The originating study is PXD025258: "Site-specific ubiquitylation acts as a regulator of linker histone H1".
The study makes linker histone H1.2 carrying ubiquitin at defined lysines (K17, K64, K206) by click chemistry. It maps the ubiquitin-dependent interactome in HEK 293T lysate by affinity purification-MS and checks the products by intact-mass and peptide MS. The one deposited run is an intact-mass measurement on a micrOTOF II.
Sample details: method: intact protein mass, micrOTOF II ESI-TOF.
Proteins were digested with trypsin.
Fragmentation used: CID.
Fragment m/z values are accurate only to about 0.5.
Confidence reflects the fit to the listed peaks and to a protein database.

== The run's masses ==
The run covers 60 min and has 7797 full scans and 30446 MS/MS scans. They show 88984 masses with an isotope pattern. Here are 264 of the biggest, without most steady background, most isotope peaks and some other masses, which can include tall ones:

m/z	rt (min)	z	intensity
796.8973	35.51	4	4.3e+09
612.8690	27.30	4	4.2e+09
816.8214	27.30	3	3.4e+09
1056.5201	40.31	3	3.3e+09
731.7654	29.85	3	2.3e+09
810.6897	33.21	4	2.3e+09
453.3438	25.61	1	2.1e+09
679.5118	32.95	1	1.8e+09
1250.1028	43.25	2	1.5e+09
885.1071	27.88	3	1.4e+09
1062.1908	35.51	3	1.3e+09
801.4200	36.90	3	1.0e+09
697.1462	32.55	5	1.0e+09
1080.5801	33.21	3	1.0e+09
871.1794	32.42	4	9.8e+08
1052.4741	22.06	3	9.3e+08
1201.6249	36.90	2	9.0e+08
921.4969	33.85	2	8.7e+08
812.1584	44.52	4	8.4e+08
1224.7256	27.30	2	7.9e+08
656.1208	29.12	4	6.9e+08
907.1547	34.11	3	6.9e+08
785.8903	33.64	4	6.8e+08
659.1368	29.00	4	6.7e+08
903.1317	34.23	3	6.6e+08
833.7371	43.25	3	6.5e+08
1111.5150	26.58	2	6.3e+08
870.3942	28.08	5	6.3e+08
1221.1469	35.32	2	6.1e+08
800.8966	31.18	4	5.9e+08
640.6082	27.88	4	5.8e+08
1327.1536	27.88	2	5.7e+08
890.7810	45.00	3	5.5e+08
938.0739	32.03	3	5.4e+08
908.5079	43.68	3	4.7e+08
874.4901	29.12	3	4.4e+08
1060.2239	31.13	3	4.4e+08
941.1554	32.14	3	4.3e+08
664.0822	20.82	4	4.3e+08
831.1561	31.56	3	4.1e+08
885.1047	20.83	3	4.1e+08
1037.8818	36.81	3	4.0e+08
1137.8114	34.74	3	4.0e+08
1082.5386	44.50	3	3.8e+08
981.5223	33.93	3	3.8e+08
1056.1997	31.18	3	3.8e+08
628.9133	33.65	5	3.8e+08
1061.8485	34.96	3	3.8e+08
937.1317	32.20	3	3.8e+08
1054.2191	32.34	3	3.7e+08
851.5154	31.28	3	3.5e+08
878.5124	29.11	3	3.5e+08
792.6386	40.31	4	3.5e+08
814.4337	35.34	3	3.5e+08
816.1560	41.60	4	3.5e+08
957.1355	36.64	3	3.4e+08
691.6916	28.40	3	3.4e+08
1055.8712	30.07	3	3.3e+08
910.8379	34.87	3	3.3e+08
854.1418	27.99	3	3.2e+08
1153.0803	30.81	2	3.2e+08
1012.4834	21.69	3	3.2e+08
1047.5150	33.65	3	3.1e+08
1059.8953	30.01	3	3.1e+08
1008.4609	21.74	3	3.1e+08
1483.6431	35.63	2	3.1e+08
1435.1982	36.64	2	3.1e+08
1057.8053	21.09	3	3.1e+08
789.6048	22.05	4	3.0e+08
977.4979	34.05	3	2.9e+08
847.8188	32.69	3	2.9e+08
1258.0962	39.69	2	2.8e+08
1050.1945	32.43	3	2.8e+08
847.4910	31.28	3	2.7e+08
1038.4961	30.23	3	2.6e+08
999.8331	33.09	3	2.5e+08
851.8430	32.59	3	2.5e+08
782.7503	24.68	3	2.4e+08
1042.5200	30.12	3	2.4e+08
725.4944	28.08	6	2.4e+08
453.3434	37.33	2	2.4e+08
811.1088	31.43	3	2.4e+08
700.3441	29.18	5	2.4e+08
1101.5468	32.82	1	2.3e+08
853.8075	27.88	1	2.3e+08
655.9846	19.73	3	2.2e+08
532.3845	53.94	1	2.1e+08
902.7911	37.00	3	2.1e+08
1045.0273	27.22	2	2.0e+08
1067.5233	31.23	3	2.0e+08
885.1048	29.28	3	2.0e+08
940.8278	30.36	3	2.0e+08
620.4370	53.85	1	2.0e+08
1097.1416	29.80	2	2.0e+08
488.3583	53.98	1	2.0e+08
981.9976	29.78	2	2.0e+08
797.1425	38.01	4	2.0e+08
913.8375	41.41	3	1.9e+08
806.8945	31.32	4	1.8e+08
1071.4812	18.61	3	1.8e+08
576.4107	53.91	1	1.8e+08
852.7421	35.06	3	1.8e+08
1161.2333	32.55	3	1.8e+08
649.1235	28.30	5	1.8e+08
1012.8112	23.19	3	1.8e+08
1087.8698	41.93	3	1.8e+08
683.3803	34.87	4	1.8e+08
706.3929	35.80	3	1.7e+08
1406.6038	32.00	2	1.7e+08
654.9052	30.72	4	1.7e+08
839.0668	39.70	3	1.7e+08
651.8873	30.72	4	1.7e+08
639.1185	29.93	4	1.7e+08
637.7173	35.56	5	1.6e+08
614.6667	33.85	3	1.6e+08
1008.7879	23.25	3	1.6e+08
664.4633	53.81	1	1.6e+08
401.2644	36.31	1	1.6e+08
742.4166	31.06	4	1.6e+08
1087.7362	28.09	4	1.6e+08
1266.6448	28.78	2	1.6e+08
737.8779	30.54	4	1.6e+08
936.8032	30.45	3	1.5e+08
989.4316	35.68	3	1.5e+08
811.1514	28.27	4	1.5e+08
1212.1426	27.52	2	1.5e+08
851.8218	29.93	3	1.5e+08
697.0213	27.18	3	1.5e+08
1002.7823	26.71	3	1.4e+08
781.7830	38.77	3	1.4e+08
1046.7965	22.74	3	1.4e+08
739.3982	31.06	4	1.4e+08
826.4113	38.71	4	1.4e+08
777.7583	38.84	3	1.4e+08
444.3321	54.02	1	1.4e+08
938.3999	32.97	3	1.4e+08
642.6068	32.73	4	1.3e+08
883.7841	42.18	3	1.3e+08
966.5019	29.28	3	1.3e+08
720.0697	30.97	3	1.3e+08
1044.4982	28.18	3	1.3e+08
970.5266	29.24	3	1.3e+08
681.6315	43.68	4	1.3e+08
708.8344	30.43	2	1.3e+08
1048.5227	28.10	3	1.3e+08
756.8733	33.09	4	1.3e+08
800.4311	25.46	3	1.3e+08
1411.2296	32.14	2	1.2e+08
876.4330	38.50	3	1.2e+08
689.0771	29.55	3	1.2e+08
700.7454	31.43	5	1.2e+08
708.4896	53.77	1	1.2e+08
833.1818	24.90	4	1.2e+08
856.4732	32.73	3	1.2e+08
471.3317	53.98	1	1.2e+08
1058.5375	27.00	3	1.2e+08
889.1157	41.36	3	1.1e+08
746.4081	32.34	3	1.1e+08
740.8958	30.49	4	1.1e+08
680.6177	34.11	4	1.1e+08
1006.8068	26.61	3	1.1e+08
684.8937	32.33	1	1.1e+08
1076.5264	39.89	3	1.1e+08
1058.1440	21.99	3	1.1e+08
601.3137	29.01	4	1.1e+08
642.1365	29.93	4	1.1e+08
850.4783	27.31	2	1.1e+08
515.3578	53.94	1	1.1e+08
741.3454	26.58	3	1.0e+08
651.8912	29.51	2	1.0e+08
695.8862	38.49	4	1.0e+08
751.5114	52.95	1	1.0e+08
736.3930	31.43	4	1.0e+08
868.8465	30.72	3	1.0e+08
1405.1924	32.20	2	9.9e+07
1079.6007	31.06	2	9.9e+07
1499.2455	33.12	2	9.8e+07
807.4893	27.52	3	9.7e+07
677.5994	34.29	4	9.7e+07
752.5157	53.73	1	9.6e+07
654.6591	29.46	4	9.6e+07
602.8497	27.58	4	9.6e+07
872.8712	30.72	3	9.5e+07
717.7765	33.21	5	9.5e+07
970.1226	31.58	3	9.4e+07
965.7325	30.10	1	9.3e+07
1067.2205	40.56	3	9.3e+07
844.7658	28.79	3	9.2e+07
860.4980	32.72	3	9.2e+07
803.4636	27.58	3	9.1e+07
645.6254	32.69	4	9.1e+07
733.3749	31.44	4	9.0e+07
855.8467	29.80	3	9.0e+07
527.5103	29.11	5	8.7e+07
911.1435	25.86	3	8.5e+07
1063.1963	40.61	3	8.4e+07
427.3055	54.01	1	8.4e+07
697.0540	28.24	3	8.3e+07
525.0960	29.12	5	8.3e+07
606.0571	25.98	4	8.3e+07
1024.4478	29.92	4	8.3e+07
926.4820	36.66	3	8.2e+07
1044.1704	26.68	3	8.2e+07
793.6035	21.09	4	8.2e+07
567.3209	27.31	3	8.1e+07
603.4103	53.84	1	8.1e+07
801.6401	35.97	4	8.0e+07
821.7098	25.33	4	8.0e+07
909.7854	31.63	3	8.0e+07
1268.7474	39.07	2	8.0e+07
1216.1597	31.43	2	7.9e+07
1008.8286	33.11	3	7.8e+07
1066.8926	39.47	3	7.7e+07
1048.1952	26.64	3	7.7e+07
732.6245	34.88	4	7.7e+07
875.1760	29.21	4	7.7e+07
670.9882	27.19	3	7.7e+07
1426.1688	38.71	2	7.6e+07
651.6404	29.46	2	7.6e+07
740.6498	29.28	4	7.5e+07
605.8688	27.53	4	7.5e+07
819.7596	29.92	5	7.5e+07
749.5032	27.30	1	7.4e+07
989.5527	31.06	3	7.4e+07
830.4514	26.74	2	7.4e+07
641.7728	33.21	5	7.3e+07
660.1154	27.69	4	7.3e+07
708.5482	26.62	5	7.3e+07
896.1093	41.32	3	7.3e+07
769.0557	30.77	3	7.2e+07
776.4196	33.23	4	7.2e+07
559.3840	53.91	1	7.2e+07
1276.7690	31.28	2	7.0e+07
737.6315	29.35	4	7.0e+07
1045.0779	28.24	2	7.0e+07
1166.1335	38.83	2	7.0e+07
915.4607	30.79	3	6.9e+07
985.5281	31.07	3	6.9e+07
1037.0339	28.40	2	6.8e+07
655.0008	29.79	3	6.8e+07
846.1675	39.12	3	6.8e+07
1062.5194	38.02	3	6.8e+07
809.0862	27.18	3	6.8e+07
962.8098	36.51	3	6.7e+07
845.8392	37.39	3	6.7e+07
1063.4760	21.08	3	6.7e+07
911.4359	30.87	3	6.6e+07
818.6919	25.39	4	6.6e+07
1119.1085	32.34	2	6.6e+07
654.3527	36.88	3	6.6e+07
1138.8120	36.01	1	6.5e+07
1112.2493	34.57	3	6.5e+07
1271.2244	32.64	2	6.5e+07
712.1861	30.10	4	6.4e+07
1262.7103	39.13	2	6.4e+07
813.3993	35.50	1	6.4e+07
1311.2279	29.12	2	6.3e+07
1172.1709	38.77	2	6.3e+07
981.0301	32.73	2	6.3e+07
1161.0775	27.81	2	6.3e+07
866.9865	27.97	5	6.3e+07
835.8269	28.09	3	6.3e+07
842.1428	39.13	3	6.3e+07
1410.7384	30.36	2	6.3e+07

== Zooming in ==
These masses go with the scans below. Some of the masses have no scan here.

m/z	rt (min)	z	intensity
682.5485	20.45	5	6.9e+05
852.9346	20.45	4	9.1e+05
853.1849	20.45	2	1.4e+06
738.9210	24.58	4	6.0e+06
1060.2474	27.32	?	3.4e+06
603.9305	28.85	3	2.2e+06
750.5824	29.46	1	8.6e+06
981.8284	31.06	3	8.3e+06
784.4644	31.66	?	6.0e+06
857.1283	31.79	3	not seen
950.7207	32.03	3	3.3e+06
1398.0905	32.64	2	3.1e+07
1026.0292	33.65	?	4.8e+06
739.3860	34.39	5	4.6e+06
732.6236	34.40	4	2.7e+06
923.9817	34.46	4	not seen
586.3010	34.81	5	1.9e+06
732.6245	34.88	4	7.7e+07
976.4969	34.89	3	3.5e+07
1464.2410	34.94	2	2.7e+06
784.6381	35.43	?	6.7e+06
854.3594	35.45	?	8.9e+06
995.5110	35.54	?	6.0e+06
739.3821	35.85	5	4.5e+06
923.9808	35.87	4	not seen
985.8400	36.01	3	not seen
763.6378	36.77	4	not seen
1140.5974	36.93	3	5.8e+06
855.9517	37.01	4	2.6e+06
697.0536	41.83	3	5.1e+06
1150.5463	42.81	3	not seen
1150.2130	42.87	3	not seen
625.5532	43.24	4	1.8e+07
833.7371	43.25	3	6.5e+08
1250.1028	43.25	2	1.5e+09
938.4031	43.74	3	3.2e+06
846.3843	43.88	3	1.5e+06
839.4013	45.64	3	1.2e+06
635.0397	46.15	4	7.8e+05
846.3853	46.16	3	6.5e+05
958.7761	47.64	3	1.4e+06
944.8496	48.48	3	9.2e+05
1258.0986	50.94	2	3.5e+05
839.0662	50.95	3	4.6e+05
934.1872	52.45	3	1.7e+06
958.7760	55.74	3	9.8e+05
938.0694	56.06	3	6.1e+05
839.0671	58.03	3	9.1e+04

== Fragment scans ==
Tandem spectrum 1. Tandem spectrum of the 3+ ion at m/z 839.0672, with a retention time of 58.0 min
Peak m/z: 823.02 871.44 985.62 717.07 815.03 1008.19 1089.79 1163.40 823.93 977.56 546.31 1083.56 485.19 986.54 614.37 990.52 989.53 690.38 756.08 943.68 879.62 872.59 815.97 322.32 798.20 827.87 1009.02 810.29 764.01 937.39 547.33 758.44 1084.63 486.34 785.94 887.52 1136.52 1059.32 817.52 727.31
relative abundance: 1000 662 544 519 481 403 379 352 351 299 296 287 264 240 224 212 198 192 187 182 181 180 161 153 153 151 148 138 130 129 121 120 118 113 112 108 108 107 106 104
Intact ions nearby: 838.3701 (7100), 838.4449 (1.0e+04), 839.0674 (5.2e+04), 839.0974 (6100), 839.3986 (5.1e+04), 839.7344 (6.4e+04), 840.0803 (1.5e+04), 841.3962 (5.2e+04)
Identified fragments: 322.32: y2 or b6(2+), 485.19: y3, 486.34: y3 iso1, 546.31: b5, 547.33: b5 iso1, 614.37: y4, 690.38: b13(2+), 717.07: y11(2+), 727.31: y5, 758.44: b7, 764.01: b14(2+), 823.02: y13(2+), 871.44: b8, 872.59: b8 iso1, 879.62: y14(2+), 937.39: y15(2+), 985.62: y16(2+), 989.53: y7, 1059.32: y17(2+), 1083.56: b10, 1084.63: b10 iso1, 1136.52: y8
Rank 1: LAVDFPDLPDPQAM(+15.99)FDIEYFR (prob. 99%)

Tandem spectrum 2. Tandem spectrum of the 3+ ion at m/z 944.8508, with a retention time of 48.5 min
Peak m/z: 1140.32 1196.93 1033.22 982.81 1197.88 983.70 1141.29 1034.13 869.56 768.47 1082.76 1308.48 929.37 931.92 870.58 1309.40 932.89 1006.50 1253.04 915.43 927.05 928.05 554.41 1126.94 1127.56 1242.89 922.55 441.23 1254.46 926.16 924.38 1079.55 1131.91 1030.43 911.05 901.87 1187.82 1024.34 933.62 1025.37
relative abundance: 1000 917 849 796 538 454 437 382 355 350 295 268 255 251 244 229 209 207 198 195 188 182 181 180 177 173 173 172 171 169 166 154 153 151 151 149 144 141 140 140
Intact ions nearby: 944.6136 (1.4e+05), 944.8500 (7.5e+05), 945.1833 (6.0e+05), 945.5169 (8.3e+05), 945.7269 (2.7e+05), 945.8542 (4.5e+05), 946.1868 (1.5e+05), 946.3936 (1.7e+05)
Identified fragments: 441.23: b4, 554.41: b5, 768.47: b7, 869.56: b8, 870.58: b8 iso1, 982.81: y19(2+), 1006.50: y10, 1033.22: y20(2+), 1079.55: b10, 1082.76: y21(2+), 1140.32: y22(2+), 1187.82: y23-H2O(2+), 1196.93: y23(2+), 1242.89: b24-H2O(2+), 1253.04: y24(2+), 1254.46: y12, 1308.48: b25(2+)
Rank 1: DVLLLDVTPLSLGIETM(+15.99)GGVM(+15.99)TTLIAK (prob. 90%)

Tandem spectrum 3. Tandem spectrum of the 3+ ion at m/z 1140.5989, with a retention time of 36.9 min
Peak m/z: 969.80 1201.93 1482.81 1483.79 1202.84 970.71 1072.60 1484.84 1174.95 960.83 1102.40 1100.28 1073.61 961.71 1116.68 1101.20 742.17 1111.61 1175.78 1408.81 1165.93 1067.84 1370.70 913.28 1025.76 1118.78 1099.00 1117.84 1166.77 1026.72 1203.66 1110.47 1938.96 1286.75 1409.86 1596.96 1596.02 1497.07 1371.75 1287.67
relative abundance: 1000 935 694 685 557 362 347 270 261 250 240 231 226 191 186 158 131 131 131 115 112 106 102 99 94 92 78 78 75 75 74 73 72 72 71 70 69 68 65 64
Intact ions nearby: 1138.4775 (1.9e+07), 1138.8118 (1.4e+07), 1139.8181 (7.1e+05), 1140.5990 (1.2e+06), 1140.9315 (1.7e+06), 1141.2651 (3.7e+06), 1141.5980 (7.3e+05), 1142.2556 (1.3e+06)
Identified fragments: 742.17: y13(2+), 913.28: b18(2+), 969.80: b19(2+), 1025.76: y19(2+), 1067.84: b21(2+), 1072.60: y9, 1073.61: y9 iso1, 1102.40: y21-H2O(2+) or y21-NH3(2+), 1165.93: b23-H2O(2+), 1174.95: b23(2+), 1286.75: y11, 1287.67: y11 iso1, 1370.70: b13, 1482.81: y13, 1483.79: y13 iso1, 1596.02: y14, 1596.96: y14 iso1
Rank 1: GAMPFRPLLESGNPGTAQIPVTLPTWDEVIGR (prob. 60%); or anything else (prob. 40%)

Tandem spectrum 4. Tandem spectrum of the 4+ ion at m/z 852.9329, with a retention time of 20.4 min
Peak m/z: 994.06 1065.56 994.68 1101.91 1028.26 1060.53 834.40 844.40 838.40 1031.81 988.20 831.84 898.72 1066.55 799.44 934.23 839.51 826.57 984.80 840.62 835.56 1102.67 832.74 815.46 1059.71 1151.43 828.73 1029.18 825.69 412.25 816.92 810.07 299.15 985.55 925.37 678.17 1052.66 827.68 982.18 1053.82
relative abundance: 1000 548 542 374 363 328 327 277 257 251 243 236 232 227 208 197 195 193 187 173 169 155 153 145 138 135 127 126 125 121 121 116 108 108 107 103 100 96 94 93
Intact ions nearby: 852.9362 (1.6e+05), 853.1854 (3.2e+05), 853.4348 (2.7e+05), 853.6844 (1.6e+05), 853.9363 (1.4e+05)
Identified fragments: 299.15: b3-H2O, 412.25: b4-H2O, 678.17: b12(2+), 834.40: y15(2+), 838.40: y7, 898.72: y16(2+), 934.23: y17(2+), 984.80: y18(2+), 994.06: y27(3+), 1028.26: y19(2+), 1031.81: y28(3+), 1052.66: y9, 1065.56: y29(3+), 1101.91: y20(2+), 1151.43: y21(2+) or y10
Rank 1: NTTIPTKHSQVFSTAEDNQSAVTIHVLQGER (prob. 90%)

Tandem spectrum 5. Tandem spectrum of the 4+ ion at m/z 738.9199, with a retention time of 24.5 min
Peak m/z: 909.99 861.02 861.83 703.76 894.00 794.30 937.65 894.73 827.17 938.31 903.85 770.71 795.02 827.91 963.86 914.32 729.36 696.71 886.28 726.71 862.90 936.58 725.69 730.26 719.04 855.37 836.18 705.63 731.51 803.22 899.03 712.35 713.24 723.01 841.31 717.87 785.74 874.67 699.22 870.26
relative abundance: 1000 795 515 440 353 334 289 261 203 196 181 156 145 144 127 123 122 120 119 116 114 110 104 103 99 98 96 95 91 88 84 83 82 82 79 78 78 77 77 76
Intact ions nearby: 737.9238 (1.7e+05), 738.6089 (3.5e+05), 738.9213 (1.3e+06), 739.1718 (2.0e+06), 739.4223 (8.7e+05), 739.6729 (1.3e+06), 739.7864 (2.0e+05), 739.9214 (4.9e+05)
Identified fragments: no assignments
Rank 1: unassigned

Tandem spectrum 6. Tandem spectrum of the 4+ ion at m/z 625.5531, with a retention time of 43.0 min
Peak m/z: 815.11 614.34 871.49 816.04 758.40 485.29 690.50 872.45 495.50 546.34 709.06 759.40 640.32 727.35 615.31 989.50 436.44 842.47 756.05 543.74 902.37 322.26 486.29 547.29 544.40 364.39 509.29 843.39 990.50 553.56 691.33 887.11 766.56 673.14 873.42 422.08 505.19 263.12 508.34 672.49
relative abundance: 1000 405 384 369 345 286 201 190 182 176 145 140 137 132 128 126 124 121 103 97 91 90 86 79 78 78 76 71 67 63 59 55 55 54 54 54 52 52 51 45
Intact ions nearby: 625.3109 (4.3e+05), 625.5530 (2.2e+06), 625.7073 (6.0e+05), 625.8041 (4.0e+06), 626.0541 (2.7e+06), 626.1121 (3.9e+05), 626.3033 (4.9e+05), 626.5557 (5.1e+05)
Against scan 1, the neutral mass is about 16.00 Da lighter. The peaks in common include that scan's b5, b7, b13(2+), y3, y4, y5 and y7. Shifted by that mass, divided by the ion's charge: scan 1's b14(2+) to 756.05, y11(2+) to 709.06, y13(2+) to 815.11.
Identified fragments: 322.26: y2, 364.39: y5(2+), 436.44: b8(2+), 485.29: y3, 486.29: y3 iso1, 495.50: y7(2+), 546.34: b5, 547.29: b5 iso1, 614.34: y4, 615.31: y4 iso1, 690.50: b13(2+), 709.06: y11(2+), 727.35: y5, 756.05: b14(2+), 758.40: b7, 759.40: b7 iso1, 766.56: y12(2+), 815.11: y13(2+), 842.47: y6, 843.39: y6 iso1, 871.49: b8 or y14(2+), 887.11: b16(2+), 989.50: y7, 990.50: y7 iso1
Rank 1: LAVDFPDLPDPQAMFDIEYFR (prob. 99%)

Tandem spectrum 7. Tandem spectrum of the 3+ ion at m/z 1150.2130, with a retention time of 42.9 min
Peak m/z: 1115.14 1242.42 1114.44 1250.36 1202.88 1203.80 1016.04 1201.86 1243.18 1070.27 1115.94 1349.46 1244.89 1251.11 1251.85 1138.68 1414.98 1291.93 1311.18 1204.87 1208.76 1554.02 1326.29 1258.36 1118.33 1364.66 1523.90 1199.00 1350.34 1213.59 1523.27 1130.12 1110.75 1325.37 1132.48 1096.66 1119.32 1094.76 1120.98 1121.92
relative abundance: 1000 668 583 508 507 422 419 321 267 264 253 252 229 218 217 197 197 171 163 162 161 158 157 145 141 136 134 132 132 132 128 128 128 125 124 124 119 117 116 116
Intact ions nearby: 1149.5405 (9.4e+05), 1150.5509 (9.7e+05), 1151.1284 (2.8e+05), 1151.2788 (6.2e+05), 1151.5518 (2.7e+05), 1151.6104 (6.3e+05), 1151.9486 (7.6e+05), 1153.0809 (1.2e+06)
Identified fragments: 1199.00: y22(2+), 1213.59: y10, 1242.42: y23(2+), 1291.93: y24(2+), 1349.46: y25(2+), 1414.98: y26(2+), 1554.02: y28(2+)
Rank 1: DQVDYMDVSTQQVVSVGASLIPFLEHDDANR (prob. 90%)

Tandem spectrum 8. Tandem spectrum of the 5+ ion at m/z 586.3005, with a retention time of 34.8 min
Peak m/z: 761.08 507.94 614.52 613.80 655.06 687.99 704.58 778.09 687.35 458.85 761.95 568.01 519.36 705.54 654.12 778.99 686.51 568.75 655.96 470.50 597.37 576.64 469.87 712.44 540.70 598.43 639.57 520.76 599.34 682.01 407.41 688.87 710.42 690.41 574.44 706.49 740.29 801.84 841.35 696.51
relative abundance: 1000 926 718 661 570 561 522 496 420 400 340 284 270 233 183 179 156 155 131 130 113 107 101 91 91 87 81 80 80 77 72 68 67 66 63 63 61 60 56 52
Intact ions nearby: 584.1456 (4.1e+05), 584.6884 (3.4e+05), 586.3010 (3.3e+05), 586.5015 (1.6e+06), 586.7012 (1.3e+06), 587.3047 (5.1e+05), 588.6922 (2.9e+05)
Identified fragments: 407.41: y6(2+), 507.94: y12(3+), 520.76: y8(2+), 597.37: b6, 613.80: y10(2+), 655.06: b12(2+), 687.35: y11(2+), 704.58: b13(2+), 710.42: b7, 740.29: y18(3+), 761.08: y12(2+), 778.09: b14(2+), 841.35: b8
Rank 1: ADEPLAIMKPEIVFFGENLPEQFHR (prob. 99%)

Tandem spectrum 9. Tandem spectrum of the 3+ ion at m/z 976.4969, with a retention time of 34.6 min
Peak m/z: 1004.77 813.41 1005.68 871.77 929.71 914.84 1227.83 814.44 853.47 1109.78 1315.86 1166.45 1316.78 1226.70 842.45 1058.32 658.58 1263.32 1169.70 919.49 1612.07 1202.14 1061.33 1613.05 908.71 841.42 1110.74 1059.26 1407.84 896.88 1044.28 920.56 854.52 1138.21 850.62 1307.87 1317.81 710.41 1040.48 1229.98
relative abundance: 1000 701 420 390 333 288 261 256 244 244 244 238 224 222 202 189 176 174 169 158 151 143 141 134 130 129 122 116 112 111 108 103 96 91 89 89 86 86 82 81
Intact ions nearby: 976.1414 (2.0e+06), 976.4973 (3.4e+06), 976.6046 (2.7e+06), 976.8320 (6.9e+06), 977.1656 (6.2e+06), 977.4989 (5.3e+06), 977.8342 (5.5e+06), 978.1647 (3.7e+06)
Identified fragments: 710.41: b7, 813.41: y6, 814.44: y6 iso1, 841.42: b8, 871.77: y22(3+), 914.84: y23(3+), 1040.48: y8, 1044.28: y17(2+), 1058.32: b19(2+), 1109.78: y18(2+), 1166.45: y19(2+), 1169.70: y9, 1226.70: y10, 1407.84: b13
Rank 1: ADEPLAIMKPEIVFFGENLPEQFHR (prob. 90%)

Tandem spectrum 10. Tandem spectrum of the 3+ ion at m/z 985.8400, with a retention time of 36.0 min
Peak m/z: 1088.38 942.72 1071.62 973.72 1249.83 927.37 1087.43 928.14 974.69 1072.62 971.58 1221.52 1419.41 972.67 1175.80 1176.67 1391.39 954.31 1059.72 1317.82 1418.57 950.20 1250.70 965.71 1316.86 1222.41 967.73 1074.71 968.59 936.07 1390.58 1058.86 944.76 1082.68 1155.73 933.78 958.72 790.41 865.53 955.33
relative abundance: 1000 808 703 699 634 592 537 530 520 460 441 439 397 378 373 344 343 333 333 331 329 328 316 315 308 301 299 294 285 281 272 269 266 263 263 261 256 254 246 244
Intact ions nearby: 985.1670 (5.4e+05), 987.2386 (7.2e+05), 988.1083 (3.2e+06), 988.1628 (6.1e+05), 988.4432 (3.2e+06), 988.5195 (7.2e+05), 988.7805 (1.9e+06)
Identified fragments: 790.41: y6, 942.72: b16(2+), 1071.62: y9, 1072.62: y9 iso1, 1155.73: y10-NH3, 1390.58: b24(2+)
Rank 1: LREELVMNLIQAEENTPALTEWAQR selected as M+1 (prob. 60%); or anything else (prob. 40%)

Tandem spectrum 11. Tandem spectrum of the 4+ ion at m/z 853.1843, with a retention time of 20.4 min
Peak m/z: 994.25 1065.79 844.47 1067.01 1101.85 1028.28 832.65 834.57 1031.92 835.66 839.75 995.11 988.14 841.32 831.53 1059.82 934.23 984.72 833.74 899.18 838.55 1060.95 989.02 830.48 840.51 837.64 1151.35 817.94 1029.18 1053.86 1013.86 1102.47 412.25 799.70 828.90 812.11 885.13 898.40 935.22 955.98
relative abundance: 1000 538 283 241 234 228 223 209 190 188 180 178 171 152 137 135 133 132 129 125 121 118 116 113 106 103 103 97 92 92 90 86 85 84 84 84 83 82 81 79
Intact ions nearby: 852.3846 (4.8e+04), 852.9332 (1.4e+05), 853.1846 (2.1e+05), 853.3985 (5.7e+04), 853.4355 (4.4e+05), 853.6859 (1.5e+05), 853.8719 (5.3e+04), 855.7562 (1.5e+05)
Identified fragments: 412.25: b4-H2O, 838.55: y7, 839.75: y23(3+), 898.40: y16(2+), 934.23: y17(2+), 984.72: y18(2+), 994.25: y27(3+), 1028.28: y19(2+), 1101.85: y20(2+), 1151.35: y21(2+)
Rank 1: NTTIPTKHSQVFSTAEDNQSAVTIHVLQGER selected as M+1 (prob. 80%); or anything else (prob. 20%)

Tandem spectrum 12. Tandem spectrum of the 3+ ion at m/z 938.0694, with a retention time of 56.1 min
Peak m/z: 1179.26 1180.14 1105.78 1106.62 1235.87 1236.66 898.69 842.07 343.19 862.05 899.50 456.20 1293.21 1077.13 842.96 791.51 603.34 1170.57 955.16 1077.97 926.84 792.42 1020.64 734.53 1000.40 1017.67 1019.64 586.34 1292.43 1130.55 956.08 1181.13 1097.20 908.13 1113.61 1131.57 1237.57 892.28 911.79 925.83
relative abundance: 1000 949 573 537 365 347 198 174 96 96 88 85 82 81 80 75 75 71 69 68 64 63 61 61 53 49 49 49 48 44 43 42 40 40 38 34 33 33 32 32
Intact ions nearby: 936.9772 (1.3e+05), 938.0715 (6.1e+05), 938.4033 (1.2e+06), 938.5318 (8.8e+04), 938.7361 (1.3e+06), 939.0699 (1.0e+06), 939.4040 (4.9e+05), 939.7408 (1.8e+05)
Identified fragments: 343.19: b3, 456.20: b4, 586.34: b5-NH3, 603.34: b5, 734.53: y12(2+), 791.51: y13(2+), 842.07: y14(2+), 862.05: y22(3+), 898.69: y15(2+), 955.16: y16(2+), 1000.40: b9-NH3, 1017.67: b9, 1019.64: y17(2+), 1077.13: y18(2+), 1105.78: y19(2+), 1113.61: b10-NH3, 1130.55: b10, 1131.57: b10 iso1, 1179.26: y20(2+), 1235.87: y21(2+), 1292.43: y22(2+)
Rank 1: DNLLFGDEIITNGFHSC(+57.02)ESDEEDR (prob. 90%)

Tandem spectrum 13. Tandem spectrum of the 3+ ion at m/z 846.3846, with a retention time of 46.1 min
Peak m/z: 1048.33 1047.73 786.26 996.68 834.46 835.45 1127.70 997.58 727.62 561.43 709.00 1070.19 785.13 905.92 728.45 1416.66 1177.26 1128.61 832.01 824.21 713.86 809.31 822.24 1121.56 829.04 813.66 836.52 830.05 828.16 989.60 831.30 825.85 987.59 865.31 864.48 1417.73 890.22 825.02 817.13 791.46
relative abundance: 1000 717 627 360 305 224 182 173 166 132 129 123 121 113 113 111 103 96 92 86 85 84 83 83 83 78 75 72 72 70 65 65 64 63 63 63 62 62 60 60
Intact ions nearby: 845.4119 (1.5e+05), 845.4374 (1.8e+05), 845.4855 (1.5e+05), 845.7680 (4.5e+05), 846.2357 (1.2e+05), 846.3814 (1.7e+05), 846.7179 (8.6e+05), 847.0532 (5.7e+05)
Compared with scan 6, this peptide measures about 37.95 Da heavier. Recurring here: that scan's y5, y7 and y11(2+). Moved by the same mass, divided by the ion's charge: that scan's b16(2+) to 905.92.
Identified fragments: 561.43: b10(2+), 709.00: y11(2+), 727.62: y5, 905.92: b16(2+), 987.59: y16-H2O(2+), 989.60: y7, 996.68: y16(2+), 1070.19: y17(2+), 1121.56: b10, 1127.70: y18(2+), 1177.26: y19(2+), 1416.66: y11
Rank 1: LAVDFPDLPDPQAMFDIEYFR, carrying a calcium ion in place of two protons (+37.947 Da) at an undetermined site (prob. 90%)

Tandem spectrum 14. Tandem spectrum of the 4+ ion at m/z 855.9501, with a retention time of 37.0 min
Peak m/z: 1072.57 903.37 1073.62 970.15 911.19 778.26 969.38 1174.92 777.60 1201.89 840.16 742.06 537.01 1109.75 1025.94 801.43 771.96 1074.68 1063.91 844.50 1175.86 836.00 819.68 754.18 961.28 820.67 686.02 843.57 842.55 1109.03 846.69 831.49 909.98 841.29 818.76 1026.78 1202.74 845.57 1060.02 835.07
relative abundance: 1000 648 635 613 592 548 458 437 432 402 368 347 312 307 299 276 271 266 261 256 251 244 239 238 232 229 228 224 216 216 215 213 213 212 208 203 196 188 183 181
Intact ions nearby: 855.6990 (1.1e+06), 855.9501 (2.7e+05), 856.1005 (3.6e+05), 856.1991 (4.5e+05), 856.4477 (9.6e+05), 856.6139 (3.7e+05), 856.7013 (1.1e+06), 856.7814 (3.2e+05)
Identified fragments: 537.01: y9(2+), 686.02: b13(2+), 742.06: y13(2+), 840.16: b17-H2O(2+), 969.38: b19(2+), 1025.94: y19(2+), 1072.57: y9, 1073.62: y9 iso1, 1174.92: b23(2+)
Rank 1: GAMPFRPLLESGNPGTAQIPVTLPTWDEVIGR selected as M+1 (prob. 55%); or anything else (prob. 45%)

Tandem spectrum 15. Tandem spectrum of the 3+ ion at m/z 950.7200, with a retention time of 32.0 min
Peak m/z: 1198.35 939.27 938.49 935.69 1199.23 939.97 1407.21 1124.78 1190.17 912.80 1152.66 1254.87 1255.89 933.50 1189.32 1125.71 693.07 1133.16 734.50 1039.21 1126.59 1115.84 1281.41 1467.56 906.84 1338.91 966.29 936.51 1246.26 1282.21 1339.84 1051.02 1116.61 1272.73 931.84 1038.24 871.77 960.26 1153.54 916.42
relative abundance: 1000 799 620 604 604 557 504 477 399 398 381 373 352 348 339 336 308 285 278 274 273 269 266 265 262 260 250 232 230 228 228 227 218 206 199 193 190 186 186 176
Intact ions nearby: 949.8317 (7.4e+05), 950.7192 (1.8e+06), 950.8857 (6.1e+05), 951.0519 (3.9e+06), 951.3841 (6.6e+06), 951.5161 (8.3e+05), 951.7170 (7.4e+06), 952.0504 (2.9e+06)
Identified fragments: 734.50: y12(2+), 912.80: y23(3+), 1038.24: y17(2+) or b9-NH3, 1039.21: y8, 1051.02: b18(2+), 1124.78: y19(2+), 1198.35: y20(2+), 1254.87: y21(2+), 1281.41: b22(2+), 1338.91: b23(2+), 1467.56: y12
Rank 1: DNLLFGDEIITNGFHSC(+57.02)ESDEEDR plus a calcium ion in place of two protons (+37.947 Da), site not determined (prob. 40%); or anything else (prob. 60%)

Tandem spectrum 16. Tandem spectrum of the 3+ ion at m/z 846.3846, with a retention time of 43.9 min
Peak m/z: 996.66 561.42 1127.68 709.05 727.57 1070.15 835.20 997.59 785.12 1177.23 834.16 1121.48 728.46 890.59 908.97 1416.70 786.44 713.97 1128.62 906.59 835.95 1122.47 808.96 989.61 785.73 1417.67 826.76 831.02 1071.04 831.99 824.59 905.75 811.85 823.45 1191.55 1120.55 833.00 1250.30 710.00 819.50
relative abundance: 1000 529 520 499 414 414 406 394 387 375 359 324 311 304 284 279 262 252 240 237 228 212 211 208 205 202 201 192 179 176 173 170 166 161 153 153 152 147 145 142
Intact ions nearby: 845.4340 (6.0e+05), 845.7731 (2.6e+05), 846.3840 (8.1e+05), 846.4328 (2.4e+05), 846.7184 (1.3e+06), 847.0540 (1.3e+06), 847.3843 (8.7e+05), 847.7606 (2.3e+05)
Same precursor as scan 13, but 2 min earlier. The peaks in common include that scan's y5, y7, y11, y11(2+), y16(2+), y17(2+), y18(2+) and y19(2+).
Identified fragments: 561.42: b10(2+), 709.05: y11(2+), 727.57: y5, 785.12: y12(2+), 834.16: y13(2+), 890.59: y14(2+), 989.61: y7, 996.66: y16(2+), 1070.15: y17(2+), 1120.55: y8, 1121.48: b10, 1122.47: b10 iso1, 1127.68: y18(2+), 1177.23: y19(2+), 1191.55: y9, 1416.70: y11
Rank 1: LAVDFPDLPDPQAMFDIEYFR with a calcium ion in place of two protons (+37.947 Da) (unlocalised) (prob. 90%)

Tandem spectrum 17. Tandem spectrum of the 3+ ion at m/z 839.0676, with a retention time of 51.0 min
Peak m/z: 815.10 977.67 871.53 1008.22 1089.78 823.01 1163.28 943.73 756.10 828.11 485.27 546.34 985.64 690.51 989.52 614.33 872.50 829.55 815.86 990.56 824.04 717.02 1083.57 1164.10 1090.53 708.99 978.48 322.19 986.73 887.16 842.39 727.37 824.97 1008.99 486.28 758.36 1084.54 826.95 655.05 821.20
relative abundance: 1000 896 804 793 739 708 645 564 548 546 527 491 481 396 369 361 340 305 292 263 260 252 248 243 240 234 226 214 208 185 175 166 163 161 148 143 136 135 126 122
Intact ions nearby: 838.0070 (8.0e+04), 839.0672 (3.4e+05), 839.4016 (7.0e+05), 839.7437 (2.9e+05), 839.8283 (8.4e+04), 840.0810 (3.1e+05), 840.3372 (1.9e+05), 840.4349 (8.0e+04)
The same precursor as scan 1, but 7 min earlier. Shared peaks include that scan's b13(2+), y3, y4, y5, y7, y11(2+), y13(2+) and y16(2+).
Identified fragments: 322.19: y2, 485.27: y3, 486.28: y3 iso1, 546.34: b5, 614.33: y4, 655.05: b12(2+), 690.51: b13(2+), 717.02: y11(2+), 727.37: y5, 758.36: b7, 823.01: y13(2+), 842.39: y6, 871.53: b8, 872.50: b8 iso1, 985.64: y16(2+), 989.52: y7, 990.56: y7 iso1, 1083.57: b10, 1084.54: b10 iso1
Rank 1: LAVDFPDLPDPQAM(+15.99)FDIEYFR (prob. 99%)

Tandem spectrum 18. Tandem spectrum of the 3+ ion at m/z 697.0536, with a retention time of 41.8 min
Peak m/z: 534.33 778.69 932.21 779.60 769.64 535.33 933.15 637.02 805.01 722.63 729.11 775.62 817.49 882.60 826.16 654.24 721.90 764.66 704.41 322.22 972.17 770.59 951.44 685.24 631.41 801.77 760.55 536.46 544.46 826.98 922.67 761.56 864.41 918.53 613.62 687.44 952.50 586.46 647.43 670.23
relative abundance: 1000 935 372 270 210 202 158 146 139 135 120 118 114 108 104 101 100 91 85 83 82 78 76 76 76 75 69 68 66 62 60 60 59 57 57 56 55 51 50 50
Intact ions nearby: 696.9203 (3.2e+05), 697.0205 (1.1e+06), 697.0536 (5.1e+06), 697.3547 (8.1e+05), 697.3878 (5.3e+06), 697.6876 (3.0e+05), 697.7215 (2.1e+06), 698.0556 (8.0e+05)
Identified fragments: 322.22: y2, 534.33: y4, 535.33: y4 iso1, 613.62: b13(2+), 687.44: y6-NH3, 704.41: y6, 721.90: b15(2+), 769.64: b16-H2O(2+), 778.69: b16(2+), 864.41: y7, 951.44: y8, 972.17: y19-H2O(2+)
Rank 1: KIIVLTGAGVSVSC(+57.02)GIPDFR (prob. 90%)

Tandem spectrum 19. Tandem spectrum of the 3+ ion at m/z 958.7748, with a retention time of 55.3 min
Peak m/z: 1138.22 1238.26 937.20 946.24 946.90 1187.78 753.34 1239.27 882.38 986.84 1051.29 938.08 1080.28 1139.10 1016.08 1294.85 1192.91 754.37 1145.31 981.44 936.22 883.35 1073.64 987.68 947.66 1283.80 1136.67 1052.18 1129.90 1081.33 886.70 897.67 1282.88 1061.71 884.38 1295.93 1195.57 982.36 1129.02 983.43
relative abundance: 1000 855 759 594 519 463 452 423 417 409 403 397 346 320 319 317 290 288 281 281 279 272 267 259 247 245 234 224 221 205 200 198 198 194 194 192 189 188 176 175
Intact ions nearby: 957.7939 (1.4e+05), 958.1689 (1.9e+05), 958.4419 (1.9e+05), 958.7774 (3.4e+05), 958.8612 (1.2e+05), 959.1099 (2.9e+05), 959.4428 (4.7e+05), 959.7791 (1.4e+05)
Identified fragments: 753.34: y6, 754.37: y6 iso1, 882.38: y7, 883.35: y7 iso1, 937.20: y16(2+), 981.44: y8, 982.36: y8 iso1, 1061.71: b20(2+), 1080.28: y9, 1081.33: y9 iso1, 1187.78: y21(2+), 1195.57: y10, 1294.85: y23(2+)
Rank 1: EGVITVEDGTGLEDELDVVEGMQFDR plus a sodium ion in place of a proton (+21.982 Da), site not determined (prob. 90%)

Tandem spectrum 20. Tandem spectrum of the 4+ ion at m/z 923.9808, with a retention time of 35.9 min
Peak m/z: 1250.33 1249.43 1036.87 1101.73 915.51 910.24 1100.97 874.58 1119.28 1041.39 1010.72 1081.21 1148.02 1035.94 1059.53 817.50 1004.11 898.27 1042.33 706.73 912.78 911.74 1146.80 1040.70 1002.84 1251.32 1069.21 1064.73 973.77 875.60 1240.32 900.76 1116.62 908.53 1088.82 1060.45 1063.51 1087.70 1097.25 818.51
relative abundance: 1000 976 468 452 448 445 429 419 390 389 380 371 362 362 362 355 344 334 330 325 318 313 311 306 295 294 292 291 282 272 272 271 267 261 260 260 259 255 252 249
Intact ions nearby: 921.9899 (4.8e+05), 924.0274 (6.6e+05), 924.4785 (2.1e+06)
Identified fragments: 817.50: y7, 874.58: b14(2+), 910.24: b15(2+), 973.77: y19(2+), 1059.53: b8, 1060.45: b8 iso1, 1087.70: y21(2+), 1116.62: y10, 1146.80: b20(2+)
Rank 1: RNHSHLWKPLLHEVATGSLDEGVDALSYLAHAR (prob. 85%); or anything else (prob. 15%)

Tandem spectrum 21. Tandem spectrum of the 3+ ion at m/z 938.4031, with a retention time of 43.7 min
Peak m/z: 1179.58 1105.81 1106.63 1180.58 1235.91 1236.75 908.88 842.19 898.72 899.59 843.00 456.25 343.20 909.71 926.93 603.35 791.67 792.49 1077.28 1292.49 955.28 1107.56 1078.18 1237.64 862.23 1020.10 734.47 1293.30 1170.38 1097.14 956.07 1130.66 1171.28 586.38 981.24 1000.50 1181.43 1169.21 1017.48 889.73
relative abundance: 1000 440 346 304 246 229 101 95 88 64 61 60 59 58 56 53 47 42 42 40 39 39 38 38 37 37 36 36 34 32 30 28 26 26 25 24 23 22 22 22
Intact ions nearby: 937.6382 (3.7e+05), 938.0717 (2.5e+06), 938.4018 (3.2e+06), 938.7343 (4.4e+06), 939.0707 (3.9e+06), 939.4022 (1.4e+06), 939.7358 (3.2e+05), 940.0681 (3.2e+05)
Against scan 12, the neutral mass is about 1.00 Da heavier. Shared peaks include scan 12's b10, y12(2+), y14(2+), y15(2+), y17(2+), y19(2+), y20(2+) and y21(2+).
Identified fragments: 343.20: b3, 456.25: b4, 586.38: b5-NH3, 603.35: b5, 734.47: y12(2+), 842.19: y14(2+), 898.72: y15(2+), 1000.50: b9-NH3, 1017.48: b9, 1020.10: y17(2+), 1105.81: y19(2+), 1130.66: b10, 1179.58: y20(2+), 1235.91: y21(2+)
Rank 1: DNLLFGDEIITN(+0.98)GFHSC(+57.02)ESDEEDR (prob. 75%); or anything else (prob. 25%)

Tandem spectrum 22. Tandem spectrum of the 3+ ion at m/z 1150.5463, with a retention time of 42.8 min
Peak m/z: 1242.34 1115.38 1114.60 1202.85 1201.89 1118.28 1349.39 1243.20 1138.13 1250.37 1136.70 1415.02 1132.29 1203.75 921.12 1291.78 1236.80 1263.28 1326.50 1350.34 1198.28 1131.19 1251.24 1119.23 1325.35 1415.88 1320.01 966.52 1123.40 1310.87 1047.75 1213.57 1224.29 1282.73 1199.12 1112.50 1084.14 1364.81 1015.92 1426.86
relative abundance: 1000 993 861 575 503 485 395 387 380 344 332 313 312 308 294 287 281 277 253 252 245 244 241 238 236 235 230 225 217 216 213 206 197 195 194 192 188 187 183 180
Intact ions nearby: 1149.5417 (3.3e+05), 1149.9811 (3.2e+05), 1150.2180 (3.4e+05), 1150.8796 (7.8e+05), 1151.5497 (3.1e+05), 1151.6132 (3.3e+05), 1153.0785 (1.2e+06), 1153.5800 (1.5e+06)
Identified fragments: 921.12: y17(2+), 966.52: b8, 1084.14: y20(2+), 1213.57: y10, 1242.34: y23(2+), 1291.78: y24(2+), 1326.50: y11, 1349.39: y25(2+), 1415.02: y26(2+)
Rank 1: DQVDYMDVSTQQVVSVGASLIPFLEHDDANR selected as M+1 (prob. 50%); or DQVDYMDVSTQ(+0.98)QVVSVGASLIPFLEHDDANR (prob. 20%); or DQVDYMDVSTQQ(+0.98)VVSVGASLIPFLEHDDANR (prob. 10%); or DQ(+0.98)VDYMDVSTQQVVSVGASLIPFLEHDDANR (prob. 5%); or anything else (prob. 15%)

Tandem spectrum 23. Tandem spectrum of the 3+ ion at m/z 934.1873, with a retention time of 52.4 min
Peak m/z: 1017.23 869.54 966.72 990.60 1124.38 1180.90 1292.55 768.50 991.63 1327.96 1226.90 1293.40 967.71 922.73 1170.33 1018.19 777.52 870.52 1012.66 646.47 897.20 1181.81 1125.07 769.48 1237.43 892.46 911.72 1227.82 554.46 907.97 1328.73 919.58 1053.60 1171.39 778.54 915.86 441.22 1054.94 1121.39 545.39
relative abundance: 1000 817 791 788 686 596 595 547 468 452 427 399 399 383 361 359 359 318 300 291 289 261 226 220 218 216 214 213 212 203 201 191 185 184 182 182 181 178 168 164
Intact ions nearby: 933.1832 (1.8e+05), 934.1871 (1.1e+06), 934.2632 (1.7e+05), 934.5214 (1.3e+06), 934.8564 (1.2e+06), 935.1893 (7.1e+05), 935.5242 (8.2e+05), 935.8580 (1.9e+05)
Against scan 2, the neutral mass is about 31.99 Da lighter. The peaks in common include that scan's b4, b5, b7 and b8. Shifted by that mass, divided by the ion's charge: scan 2's b25(2+) to 1292.55, y19(2+) to 966.72, y20(2+) to 1017.23, y22(2+) to 1124.38, y23(2+) to 1180.90.
Identified fragments: 441.22: b4, 545.39: y5, 554.46: b5, 646.47: y6, 768.50: b7, 769.48: b7 iso1, 777.52: y7, 778.54: y7 iso1, 869.54: b8, 870.52: b8 iso1, 897.20: b17-H2O(2+), 966.72: y19(2+), 990.60: y10, 991.63: y10 iso1, 1012.66: b20(2+), 1017.23: y20(2+), 1124.38: y22(2+), 1170.33: b23-H2O(2+), 1180.90: y23(2+), 1226.90: b24-H2O(2+), 1237.43: y24(2+), 1292.55: b25(2+), 1327.96: b26(2+)
Rank 1: DVLLLDVTPLSLGIETMGGVMTTLIAK (prob. 90%)

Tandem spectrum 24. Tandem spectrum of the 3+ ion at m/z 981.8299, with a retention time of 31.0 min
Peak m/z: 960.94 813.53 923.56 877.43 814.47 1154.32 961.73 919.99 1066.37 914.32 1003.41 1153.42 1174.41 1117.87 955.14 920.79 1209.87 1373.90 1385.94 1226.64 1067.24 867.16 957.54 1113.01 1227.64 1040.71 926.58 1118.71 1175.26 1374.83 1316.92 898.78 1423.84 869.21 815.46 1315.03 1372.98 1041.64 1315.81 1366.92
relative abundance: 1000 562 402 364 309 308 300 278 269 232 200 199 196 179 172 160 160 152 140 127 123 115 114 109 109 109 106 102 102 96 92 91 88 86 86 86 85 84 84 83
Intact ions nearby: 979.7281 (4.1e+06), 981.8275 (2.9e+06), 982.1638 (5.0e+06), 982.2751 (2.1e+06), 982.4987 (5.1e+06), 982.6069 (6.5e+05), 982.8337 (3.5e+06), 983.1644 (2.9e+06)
Relative to scan 9, this peptide measures about 16.00 Da heavier. Shared peaks include scan 9's y6, y8 and y10. Shifted by that mass, divided by the ion's charge: that scan's b13 to 1423.84, b19(2+) to 1066.37, y18(2+) to 1117.87, y19(2+) to 1174.41.
Identified fragments: 813.53: y6, 814.47: y6 iso1, 867.16: y14(2+), 926.58: y7, 1040.71: y8, 1041.64: y8 iso1, 1066.37: b19(2+), 1117.87: y18(2+), 1174.41: y19(2+), 1209.87: y20(2+), 1226.64: y10, 1227.64: y10 iso1, 1315.03: y22(2+), 1316.92: b23(2+), 1373.90: y11, 1374.83: y11 iso1, 1423.84: b13
Rank 1: ADEPLAIM(+15.99)KPEIVFFGENLPEQFHR (prob. 99%)

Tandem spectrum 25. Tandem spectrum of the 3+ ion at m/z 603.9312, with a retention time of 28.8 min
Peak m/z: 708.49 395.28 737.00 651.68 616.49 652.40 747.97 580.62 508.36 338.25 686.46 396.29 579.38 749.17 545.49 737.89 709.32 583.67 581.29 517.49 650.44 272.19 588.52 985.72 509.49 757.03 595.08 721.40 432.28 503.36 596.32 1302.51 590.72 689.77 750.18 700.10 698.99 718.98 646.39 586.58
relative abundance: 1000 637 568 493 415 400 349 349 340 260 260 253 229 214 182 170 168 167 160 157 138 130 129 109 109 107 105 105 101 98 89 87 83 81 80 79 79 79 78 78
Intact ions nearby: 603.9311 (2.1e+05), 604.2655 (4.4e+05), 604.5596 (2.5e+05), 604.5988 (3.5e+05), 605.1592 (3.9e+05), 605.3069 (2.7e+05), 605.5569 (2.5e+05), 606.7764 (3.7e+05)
Identified fragments: 338.25: y2, 395.28: y3, 432.28: y9(2+), 508.36: y4, 509.49: y4 iso1, 545.49: b10(2+), 579.38: y5, 580.62: b11(2+), 616.49: b12(2+), 650.44: y6, 651.68: b13(2+), 708.49: b14(2+), 721.40: y7, 737.00: b15(2+), 1302.51: b13
Rank 1: DEGEEEEEAAAAAIGYR (prob. 99%)

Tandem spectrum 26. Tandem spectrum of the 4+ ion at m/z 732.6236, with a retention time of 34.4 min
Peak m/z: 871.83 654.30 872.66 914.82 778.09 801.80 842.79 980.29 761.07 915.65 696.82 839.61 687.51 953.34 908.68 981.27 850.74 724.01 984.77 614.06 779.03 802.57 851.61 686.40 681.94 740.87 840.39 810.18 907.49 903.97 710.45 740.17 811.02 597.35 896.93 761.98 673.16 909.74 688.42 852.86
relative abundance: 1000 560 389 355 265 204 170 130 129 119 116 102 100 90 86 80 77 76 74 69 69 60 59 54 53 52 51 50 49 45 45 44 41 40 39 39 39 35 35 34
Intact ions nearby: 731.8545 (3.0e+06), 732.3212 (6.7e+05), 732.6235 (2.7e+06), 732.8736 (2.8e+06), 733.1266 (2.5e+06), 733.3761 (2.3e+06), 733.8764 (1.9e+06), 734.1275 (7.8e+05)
Same neutral mass as scan 8, at another charge and at about the same time. Recurring here: that scan's b6, b7, y11(2+) and y12(2+).
Identified fragments: 597.35: b6, 687.51: y11(2+), 710.45: b7, 761.07: y12(2+), 778.09: b14(2+) or y19(3+), 842.79: b15-H2O(2+) or b15-NH3(2+), 871.83: y22(3+), 914.82: y23(3+), 980.29: y16(2+)
Rank 1: ADEPLAIMKPEIVFFGENLPEQFHR (prob. 90%)

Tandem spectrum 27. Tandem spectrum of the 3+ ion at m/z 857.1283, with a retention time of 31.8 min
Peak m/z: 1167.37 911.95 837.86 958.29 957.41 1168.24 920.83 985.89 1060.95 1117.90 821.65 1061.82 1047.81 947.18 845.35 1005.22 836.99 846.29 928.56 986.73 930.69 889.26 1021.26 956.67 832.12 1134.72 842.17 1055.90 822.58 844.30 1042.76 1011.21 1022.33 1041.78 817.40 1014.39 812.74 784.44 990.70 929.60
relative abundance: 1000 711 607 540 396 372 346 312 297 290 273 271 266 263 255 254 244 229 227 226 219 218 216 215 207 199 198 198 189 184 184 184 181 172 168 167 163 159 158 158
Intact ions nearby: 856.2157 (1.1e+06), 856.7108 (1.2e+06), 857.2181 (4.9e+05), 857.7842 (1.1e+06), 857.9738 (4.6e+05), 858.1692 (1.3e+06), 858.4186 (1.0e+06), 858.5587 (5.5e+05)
Identified fragments: 821.65: b15(2+), 889.26: y15(2+), 928.56: y8, 929.60: y8 iso1, 1041.78: y9, 1117.90: y20(2+), 1167.37: y21(2+)
Rank 1: HVVITGGEPC(+57.02)IHDLLPLTDLLEK (prob. 90%)

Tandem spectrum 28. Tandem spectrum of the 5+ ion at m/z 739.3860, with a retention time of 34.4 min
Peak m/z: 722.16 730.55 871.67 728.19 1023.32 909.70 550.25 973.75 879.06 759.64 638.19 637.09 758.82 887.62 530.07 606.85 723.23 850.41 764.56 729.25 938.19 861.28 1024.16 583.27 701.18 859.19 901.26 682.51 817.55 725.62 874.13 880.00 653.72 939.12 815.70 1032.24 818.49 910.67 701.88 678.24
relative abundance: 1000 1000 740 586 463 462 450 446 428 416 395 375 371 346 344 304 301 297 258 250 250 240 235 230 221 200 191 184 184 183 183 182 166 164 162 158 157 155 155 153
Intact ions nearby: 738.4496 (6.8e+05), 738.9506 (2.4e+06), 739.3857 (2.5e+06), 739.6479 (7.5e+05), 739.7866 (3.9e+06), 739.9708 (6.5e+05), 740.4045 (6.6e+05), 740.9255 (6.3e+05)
Identified fragments: 637.09: y12(2+), 682.51: y20(3+), 725.62: y21(3+), 730.55: y6, 817.55: y7, 859.19: y16(2+), 887.62: y17(2+), 938.19: y18(2+), 973.75: y19(2+), 1023.32: y20(2+)
Rank 1: RNHSHLWKPLLHEVATGSLDEGVDALSYLAHAR (prob. 90%)

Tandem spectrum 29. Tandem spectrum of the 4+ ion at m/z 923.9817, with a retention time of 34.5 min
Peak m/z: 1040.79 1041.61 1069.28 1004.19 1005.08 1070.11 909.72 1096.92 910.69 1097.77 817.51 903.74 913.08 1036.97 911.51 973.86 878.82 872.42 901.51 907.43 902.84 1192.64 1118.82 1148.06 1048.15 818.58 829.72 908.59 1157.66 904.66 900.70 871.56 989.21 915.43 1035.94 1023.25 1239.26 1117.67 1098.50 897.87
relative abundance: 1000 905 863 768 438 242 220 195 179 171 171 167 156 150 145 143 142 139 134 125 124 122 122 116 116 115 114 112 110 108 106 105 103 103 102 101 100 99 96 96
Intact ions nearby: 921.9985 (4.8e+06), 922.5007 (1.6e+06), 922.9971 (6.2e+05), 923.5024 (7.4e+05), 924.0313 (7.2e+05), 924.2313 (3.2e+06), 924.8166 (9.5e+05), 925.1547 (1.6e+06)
Identified fragments: 817.51: y7, 818.58: y7 iso1, 989.21: b17(2+), 1023.25: y20(2+)
Rank 1: RNHSHLWKPLLHEVATGSLDEGVDALSYLAHAR (prob. 50%); or anything else (prob. 50%)

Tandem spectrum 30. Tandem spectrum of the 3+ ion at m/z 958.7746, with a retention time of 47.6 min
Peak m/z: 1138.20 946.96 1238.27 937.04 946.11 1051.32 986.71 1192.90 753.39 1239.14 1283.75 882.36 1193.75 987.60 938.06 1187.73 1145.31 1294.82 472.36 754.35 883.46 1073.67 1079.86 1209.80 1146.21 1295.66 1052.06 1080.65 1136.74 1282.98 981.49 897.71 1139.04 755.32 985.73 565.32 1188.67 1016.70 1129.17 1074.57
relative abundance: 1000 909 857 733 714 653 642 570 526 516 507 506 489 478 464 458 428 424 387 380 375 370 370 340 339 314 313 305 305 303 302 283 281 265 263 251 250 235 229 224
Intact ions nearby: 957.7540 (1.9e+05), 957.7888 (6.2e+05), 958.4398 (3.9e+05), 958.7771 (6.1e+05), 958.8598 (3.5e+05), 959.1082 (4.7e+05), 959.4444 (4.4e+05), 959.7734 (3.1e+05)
Identified fragments: no assignments
Rank 1: no confident match

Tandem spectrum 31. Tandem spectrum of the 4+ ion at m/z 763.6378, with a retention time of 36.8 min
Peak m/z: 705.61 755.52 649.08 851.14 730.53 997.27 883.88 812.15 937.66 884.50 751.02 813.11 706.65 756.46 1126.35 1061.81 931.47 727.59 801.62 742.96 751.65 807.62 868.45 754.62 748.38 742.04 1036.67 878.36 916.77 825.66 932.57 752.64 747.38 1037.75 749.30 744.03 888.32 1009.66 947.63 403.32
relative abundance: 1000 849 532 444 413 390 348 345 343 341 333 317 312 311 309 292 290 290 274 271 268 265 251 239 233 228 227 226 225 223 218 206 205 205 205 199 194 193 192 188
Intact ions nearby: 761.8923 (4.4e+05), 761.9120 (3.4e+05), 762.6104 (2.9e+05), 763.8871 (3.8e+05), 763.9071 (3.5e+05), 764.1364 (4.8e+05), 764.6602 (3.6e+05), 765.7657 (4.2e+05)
Identified fragments: 403.32: y3, 730.53: y6, 742.04: y19(3+) or y13-H2O(2+), 751.02: y13(2+), 801.62: y7, 807.62: y14(2+), 851.14: b22(3+), 883.88: b23(3+), 947.63: b16(2+), 997.27: b17(2+), 1061.81: b18(2+), 1126.35: b19(2+)
Rank 1: IEAEEEKFDFSILDKVVEEANNVDIR (prob. 70%); or anything else (prob. 30%)

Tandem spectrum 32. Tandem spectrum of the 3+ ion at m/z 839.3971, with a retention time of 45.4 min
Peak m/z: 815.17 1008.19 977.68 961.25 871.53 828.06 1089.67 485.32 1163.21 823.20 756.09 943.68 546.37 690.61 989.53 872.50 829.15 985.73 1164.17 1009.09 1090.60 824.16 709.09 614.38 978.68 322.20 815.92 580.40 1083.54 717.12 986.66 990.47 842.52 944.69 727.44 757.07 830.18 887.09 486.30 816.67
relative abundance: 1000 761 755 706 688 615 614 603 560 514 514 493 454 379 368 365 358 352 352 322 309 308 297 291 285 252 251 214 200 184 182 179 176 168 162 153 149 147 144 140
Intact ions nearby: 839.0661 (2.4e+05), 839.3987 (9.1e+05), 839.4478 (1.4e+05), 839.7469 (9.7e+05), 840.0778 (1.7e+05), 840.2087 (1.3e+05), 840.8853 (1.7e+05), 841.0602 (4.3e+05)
Compared with scan 17, the neutral mass is about 0.99 Da heavier. The peaks in common include scan 17's b10, y2, y3, y4, y5, y6, y7 and y13(2+).
Identified fragments: 322.20: y2, 485.32: y3, 486.30: y3 iso1, 546.37: b5, 614.38: y4, 727.44: y5, 823.20: y13(2+), 842.52: y6, 871.53: b8, 872.50: b8 iso1, 989.53: y7, 990.47: y7 iso1, 1083.54: b10
Rank 1: LAVDFPDLPDPQ(+0.98)AM(+15.99)FDIEYFR (prob. 50%); or LAVDFPDLPDPQAM(+15.99)FDIEYFR selected as M+1 (prob. 35%); or anything else (prob. 15%)

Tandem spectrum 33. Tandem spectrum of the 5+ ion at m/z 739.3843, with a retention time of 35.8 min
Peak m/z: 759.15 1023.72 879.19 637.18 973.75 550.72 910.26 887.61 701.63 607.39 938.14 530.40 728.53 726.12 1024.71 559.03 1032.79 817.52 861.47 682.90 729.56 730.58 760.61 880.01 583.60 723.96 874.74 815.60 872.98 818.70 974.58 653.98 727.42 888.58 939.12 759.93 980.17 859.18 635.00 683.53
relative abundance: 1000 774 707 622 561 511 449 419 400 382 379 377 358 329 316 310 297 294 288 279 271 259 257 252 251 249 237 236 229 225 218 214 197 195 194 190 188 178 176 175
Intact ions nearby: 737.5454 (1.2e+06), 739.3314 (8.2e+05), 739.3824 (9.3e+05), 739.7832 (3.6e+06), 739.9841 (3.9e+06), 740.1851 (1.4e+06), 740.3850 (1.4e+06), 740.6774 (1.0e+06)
The same precursor as scan 28. The peaks in common include that scan's y7, y16(2+), y17(2+), y18(2+) and y19(2+).
Identified fragments: 530.40: b8(2+), 559.03: y10(2+), 727.42: b6-H2O, 760.61: b12(2+), 815.60: y15(2+), 817.52: y7, 859.18: y16(2+), 874.74: b14(2+), 887.61: y17(2+), 910.26: b15(2+), 938.14: y18(2+), 973.75: y19(2+), 980.17: b17-H2O(2+), 1032.79: b18(2+)
Rank 1: RNHSHLWKPLLHEVATGSLDEGVDALSYLAHAR (prob. 90%)

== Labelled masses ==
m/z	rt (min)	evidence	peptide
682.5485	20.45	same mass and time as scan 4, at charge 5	NTTIPTKHSQVFSTAEDNQSAVTIHVLQGER
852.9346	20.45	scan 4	NTTIPTKHSQVFSTAEDNQSAVTIHVLQGER
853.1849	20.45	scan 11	NTTIPTKHSQVFSTAEDNQSAVTIHVLQGER selected as M+1 (uncertain)
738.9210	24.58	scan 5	no label
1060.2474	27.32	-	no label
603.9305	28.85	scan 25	DEGEEEEEAAAAAIGYR
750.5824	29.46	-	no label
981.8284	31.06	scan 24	ADEPLAIM(+15.99)KPEIVFFGENLPEQFHR
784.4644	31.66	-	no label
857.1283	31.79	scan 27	HVVITGGEPC(+57.02)IHDLLPLTDLLEK
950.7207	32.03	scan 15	DNLLFGDEIITNGFHSC(+57.02)ESDEEDR plus a calcium ion in place of two protons (+37.947 Da), site not determined (only a guess)
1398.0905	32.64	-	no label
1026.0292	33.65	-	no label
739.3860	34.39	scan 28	RNHSHLWKPLLHEVATGSLDEGVDALSYLAHAR
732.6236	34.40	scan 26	ADEPLAIMKPEIVFFGENLPEQFHR
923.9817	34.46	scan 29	RNHSHLWKPLLHEVATGSLDEGVDALSYLAHAR (only a guess)
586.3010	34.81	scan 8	ADEPLAIMKPEIVFFGENLPEQFHR
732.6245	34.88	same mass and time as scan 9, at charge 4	ADEPLAIMKPEIVFFGENLPEQFHR
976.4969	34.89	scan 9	ADEPLAIMKPEIVFFGENLPEQFHR
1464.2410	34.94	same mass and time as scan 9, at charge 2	ADEPLAIMKPEIVFFGENLPEQFHR
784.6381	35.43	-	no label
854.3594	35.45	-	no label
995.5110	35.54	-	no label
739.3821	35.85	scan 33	RNHSHLWKPLLHEVATGSLDEGVDALSYLAHAR
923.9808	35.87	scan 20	RNHSHLWKPLLHEVATGSLDEGVDALSYLAHAR
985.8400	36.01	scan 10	LREELVMNLIQAEENTPALTEWAQR selected as M+1 (uncertain)
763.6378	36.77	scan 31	IEAEEEKFDFSILDKVVEEANNVDIR (uncertain)
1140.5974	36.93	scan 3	GAMPFRPLLESGNPGTAQIPVTLPTWDEVIGR (uncertain)
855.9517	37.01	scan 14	GAMPFRPLLESGNPGTAQIPVTLPTWDEVIGR selected as M+1 (uncertain)
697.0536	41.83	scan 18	KIIVLTGAGVSVSC(+57.02)GIPDFR
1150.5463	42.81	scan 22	DQVDYMDVSTQQVVSVGASLIPFLEHDDANR selected as M+1 (modification uncertain)
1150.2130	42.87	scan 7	DQVDYMDVSTQQVVSVGASLIPFLEHDDANR
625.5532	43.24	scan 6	LAVDFPDLPDPQAMFDIEYFR
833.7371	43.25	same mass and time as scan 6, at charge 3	LAVDFPDLPDPQAMFDIEYFR
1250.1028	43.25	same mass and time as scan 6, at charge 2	LAVDFPDLPDPQAMFDIEYFR
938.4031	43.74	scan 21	DNLLFGDEIITN(+0.98)GFHSC(+57.02)ESDEEDR (uncertain)
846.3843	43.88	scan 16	LAVDFPDLPDPQAMFDIEYFR plus a calcium ion in place of two protons (+37.947 Da), site not determined
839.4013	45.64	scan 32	LAVDFPDLPDPQ(+0.98)AM(+15.99)FDIEYFR (uncertain)
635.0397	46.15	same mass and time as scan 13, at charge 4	LAVDFPDLPDPQAMFDIEYFR + a calcium ion in place of two protons (+37.947 Da) (site open)
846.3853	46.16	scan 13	LAVDFPDLPDPQAMFDIEYFR with a calcium ion in place of two protons (+37.947 Da) (unlocalised)
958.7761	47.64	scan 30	no label
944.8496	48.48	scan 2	DVLLLDVTPLSLGIETM(+15.99)GGVM(+15.99)TTLIAK
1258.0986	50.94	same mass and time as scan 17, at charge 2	LAVDFPDLPDPQAM(+15.99)FDIEYFR
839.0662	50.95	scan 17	LAVDFPDLPDPQAM(+15.99)FDIEYFR
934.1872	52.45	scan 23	DVLLLDVTPLSLGIETMGGVMTTLIAK
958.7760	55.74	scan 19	EGVITVEDGTGLEDELDVVEGMQFDR plus a sodium ion in place of a proton (+21.982 Da), site not determined
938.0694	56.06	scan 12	DNLLFGDEIITNGFHSC(+57.02)ESDEEDR
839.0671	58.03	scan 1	LAVDFPDLPDPQAM(+15.99)FDIEYFR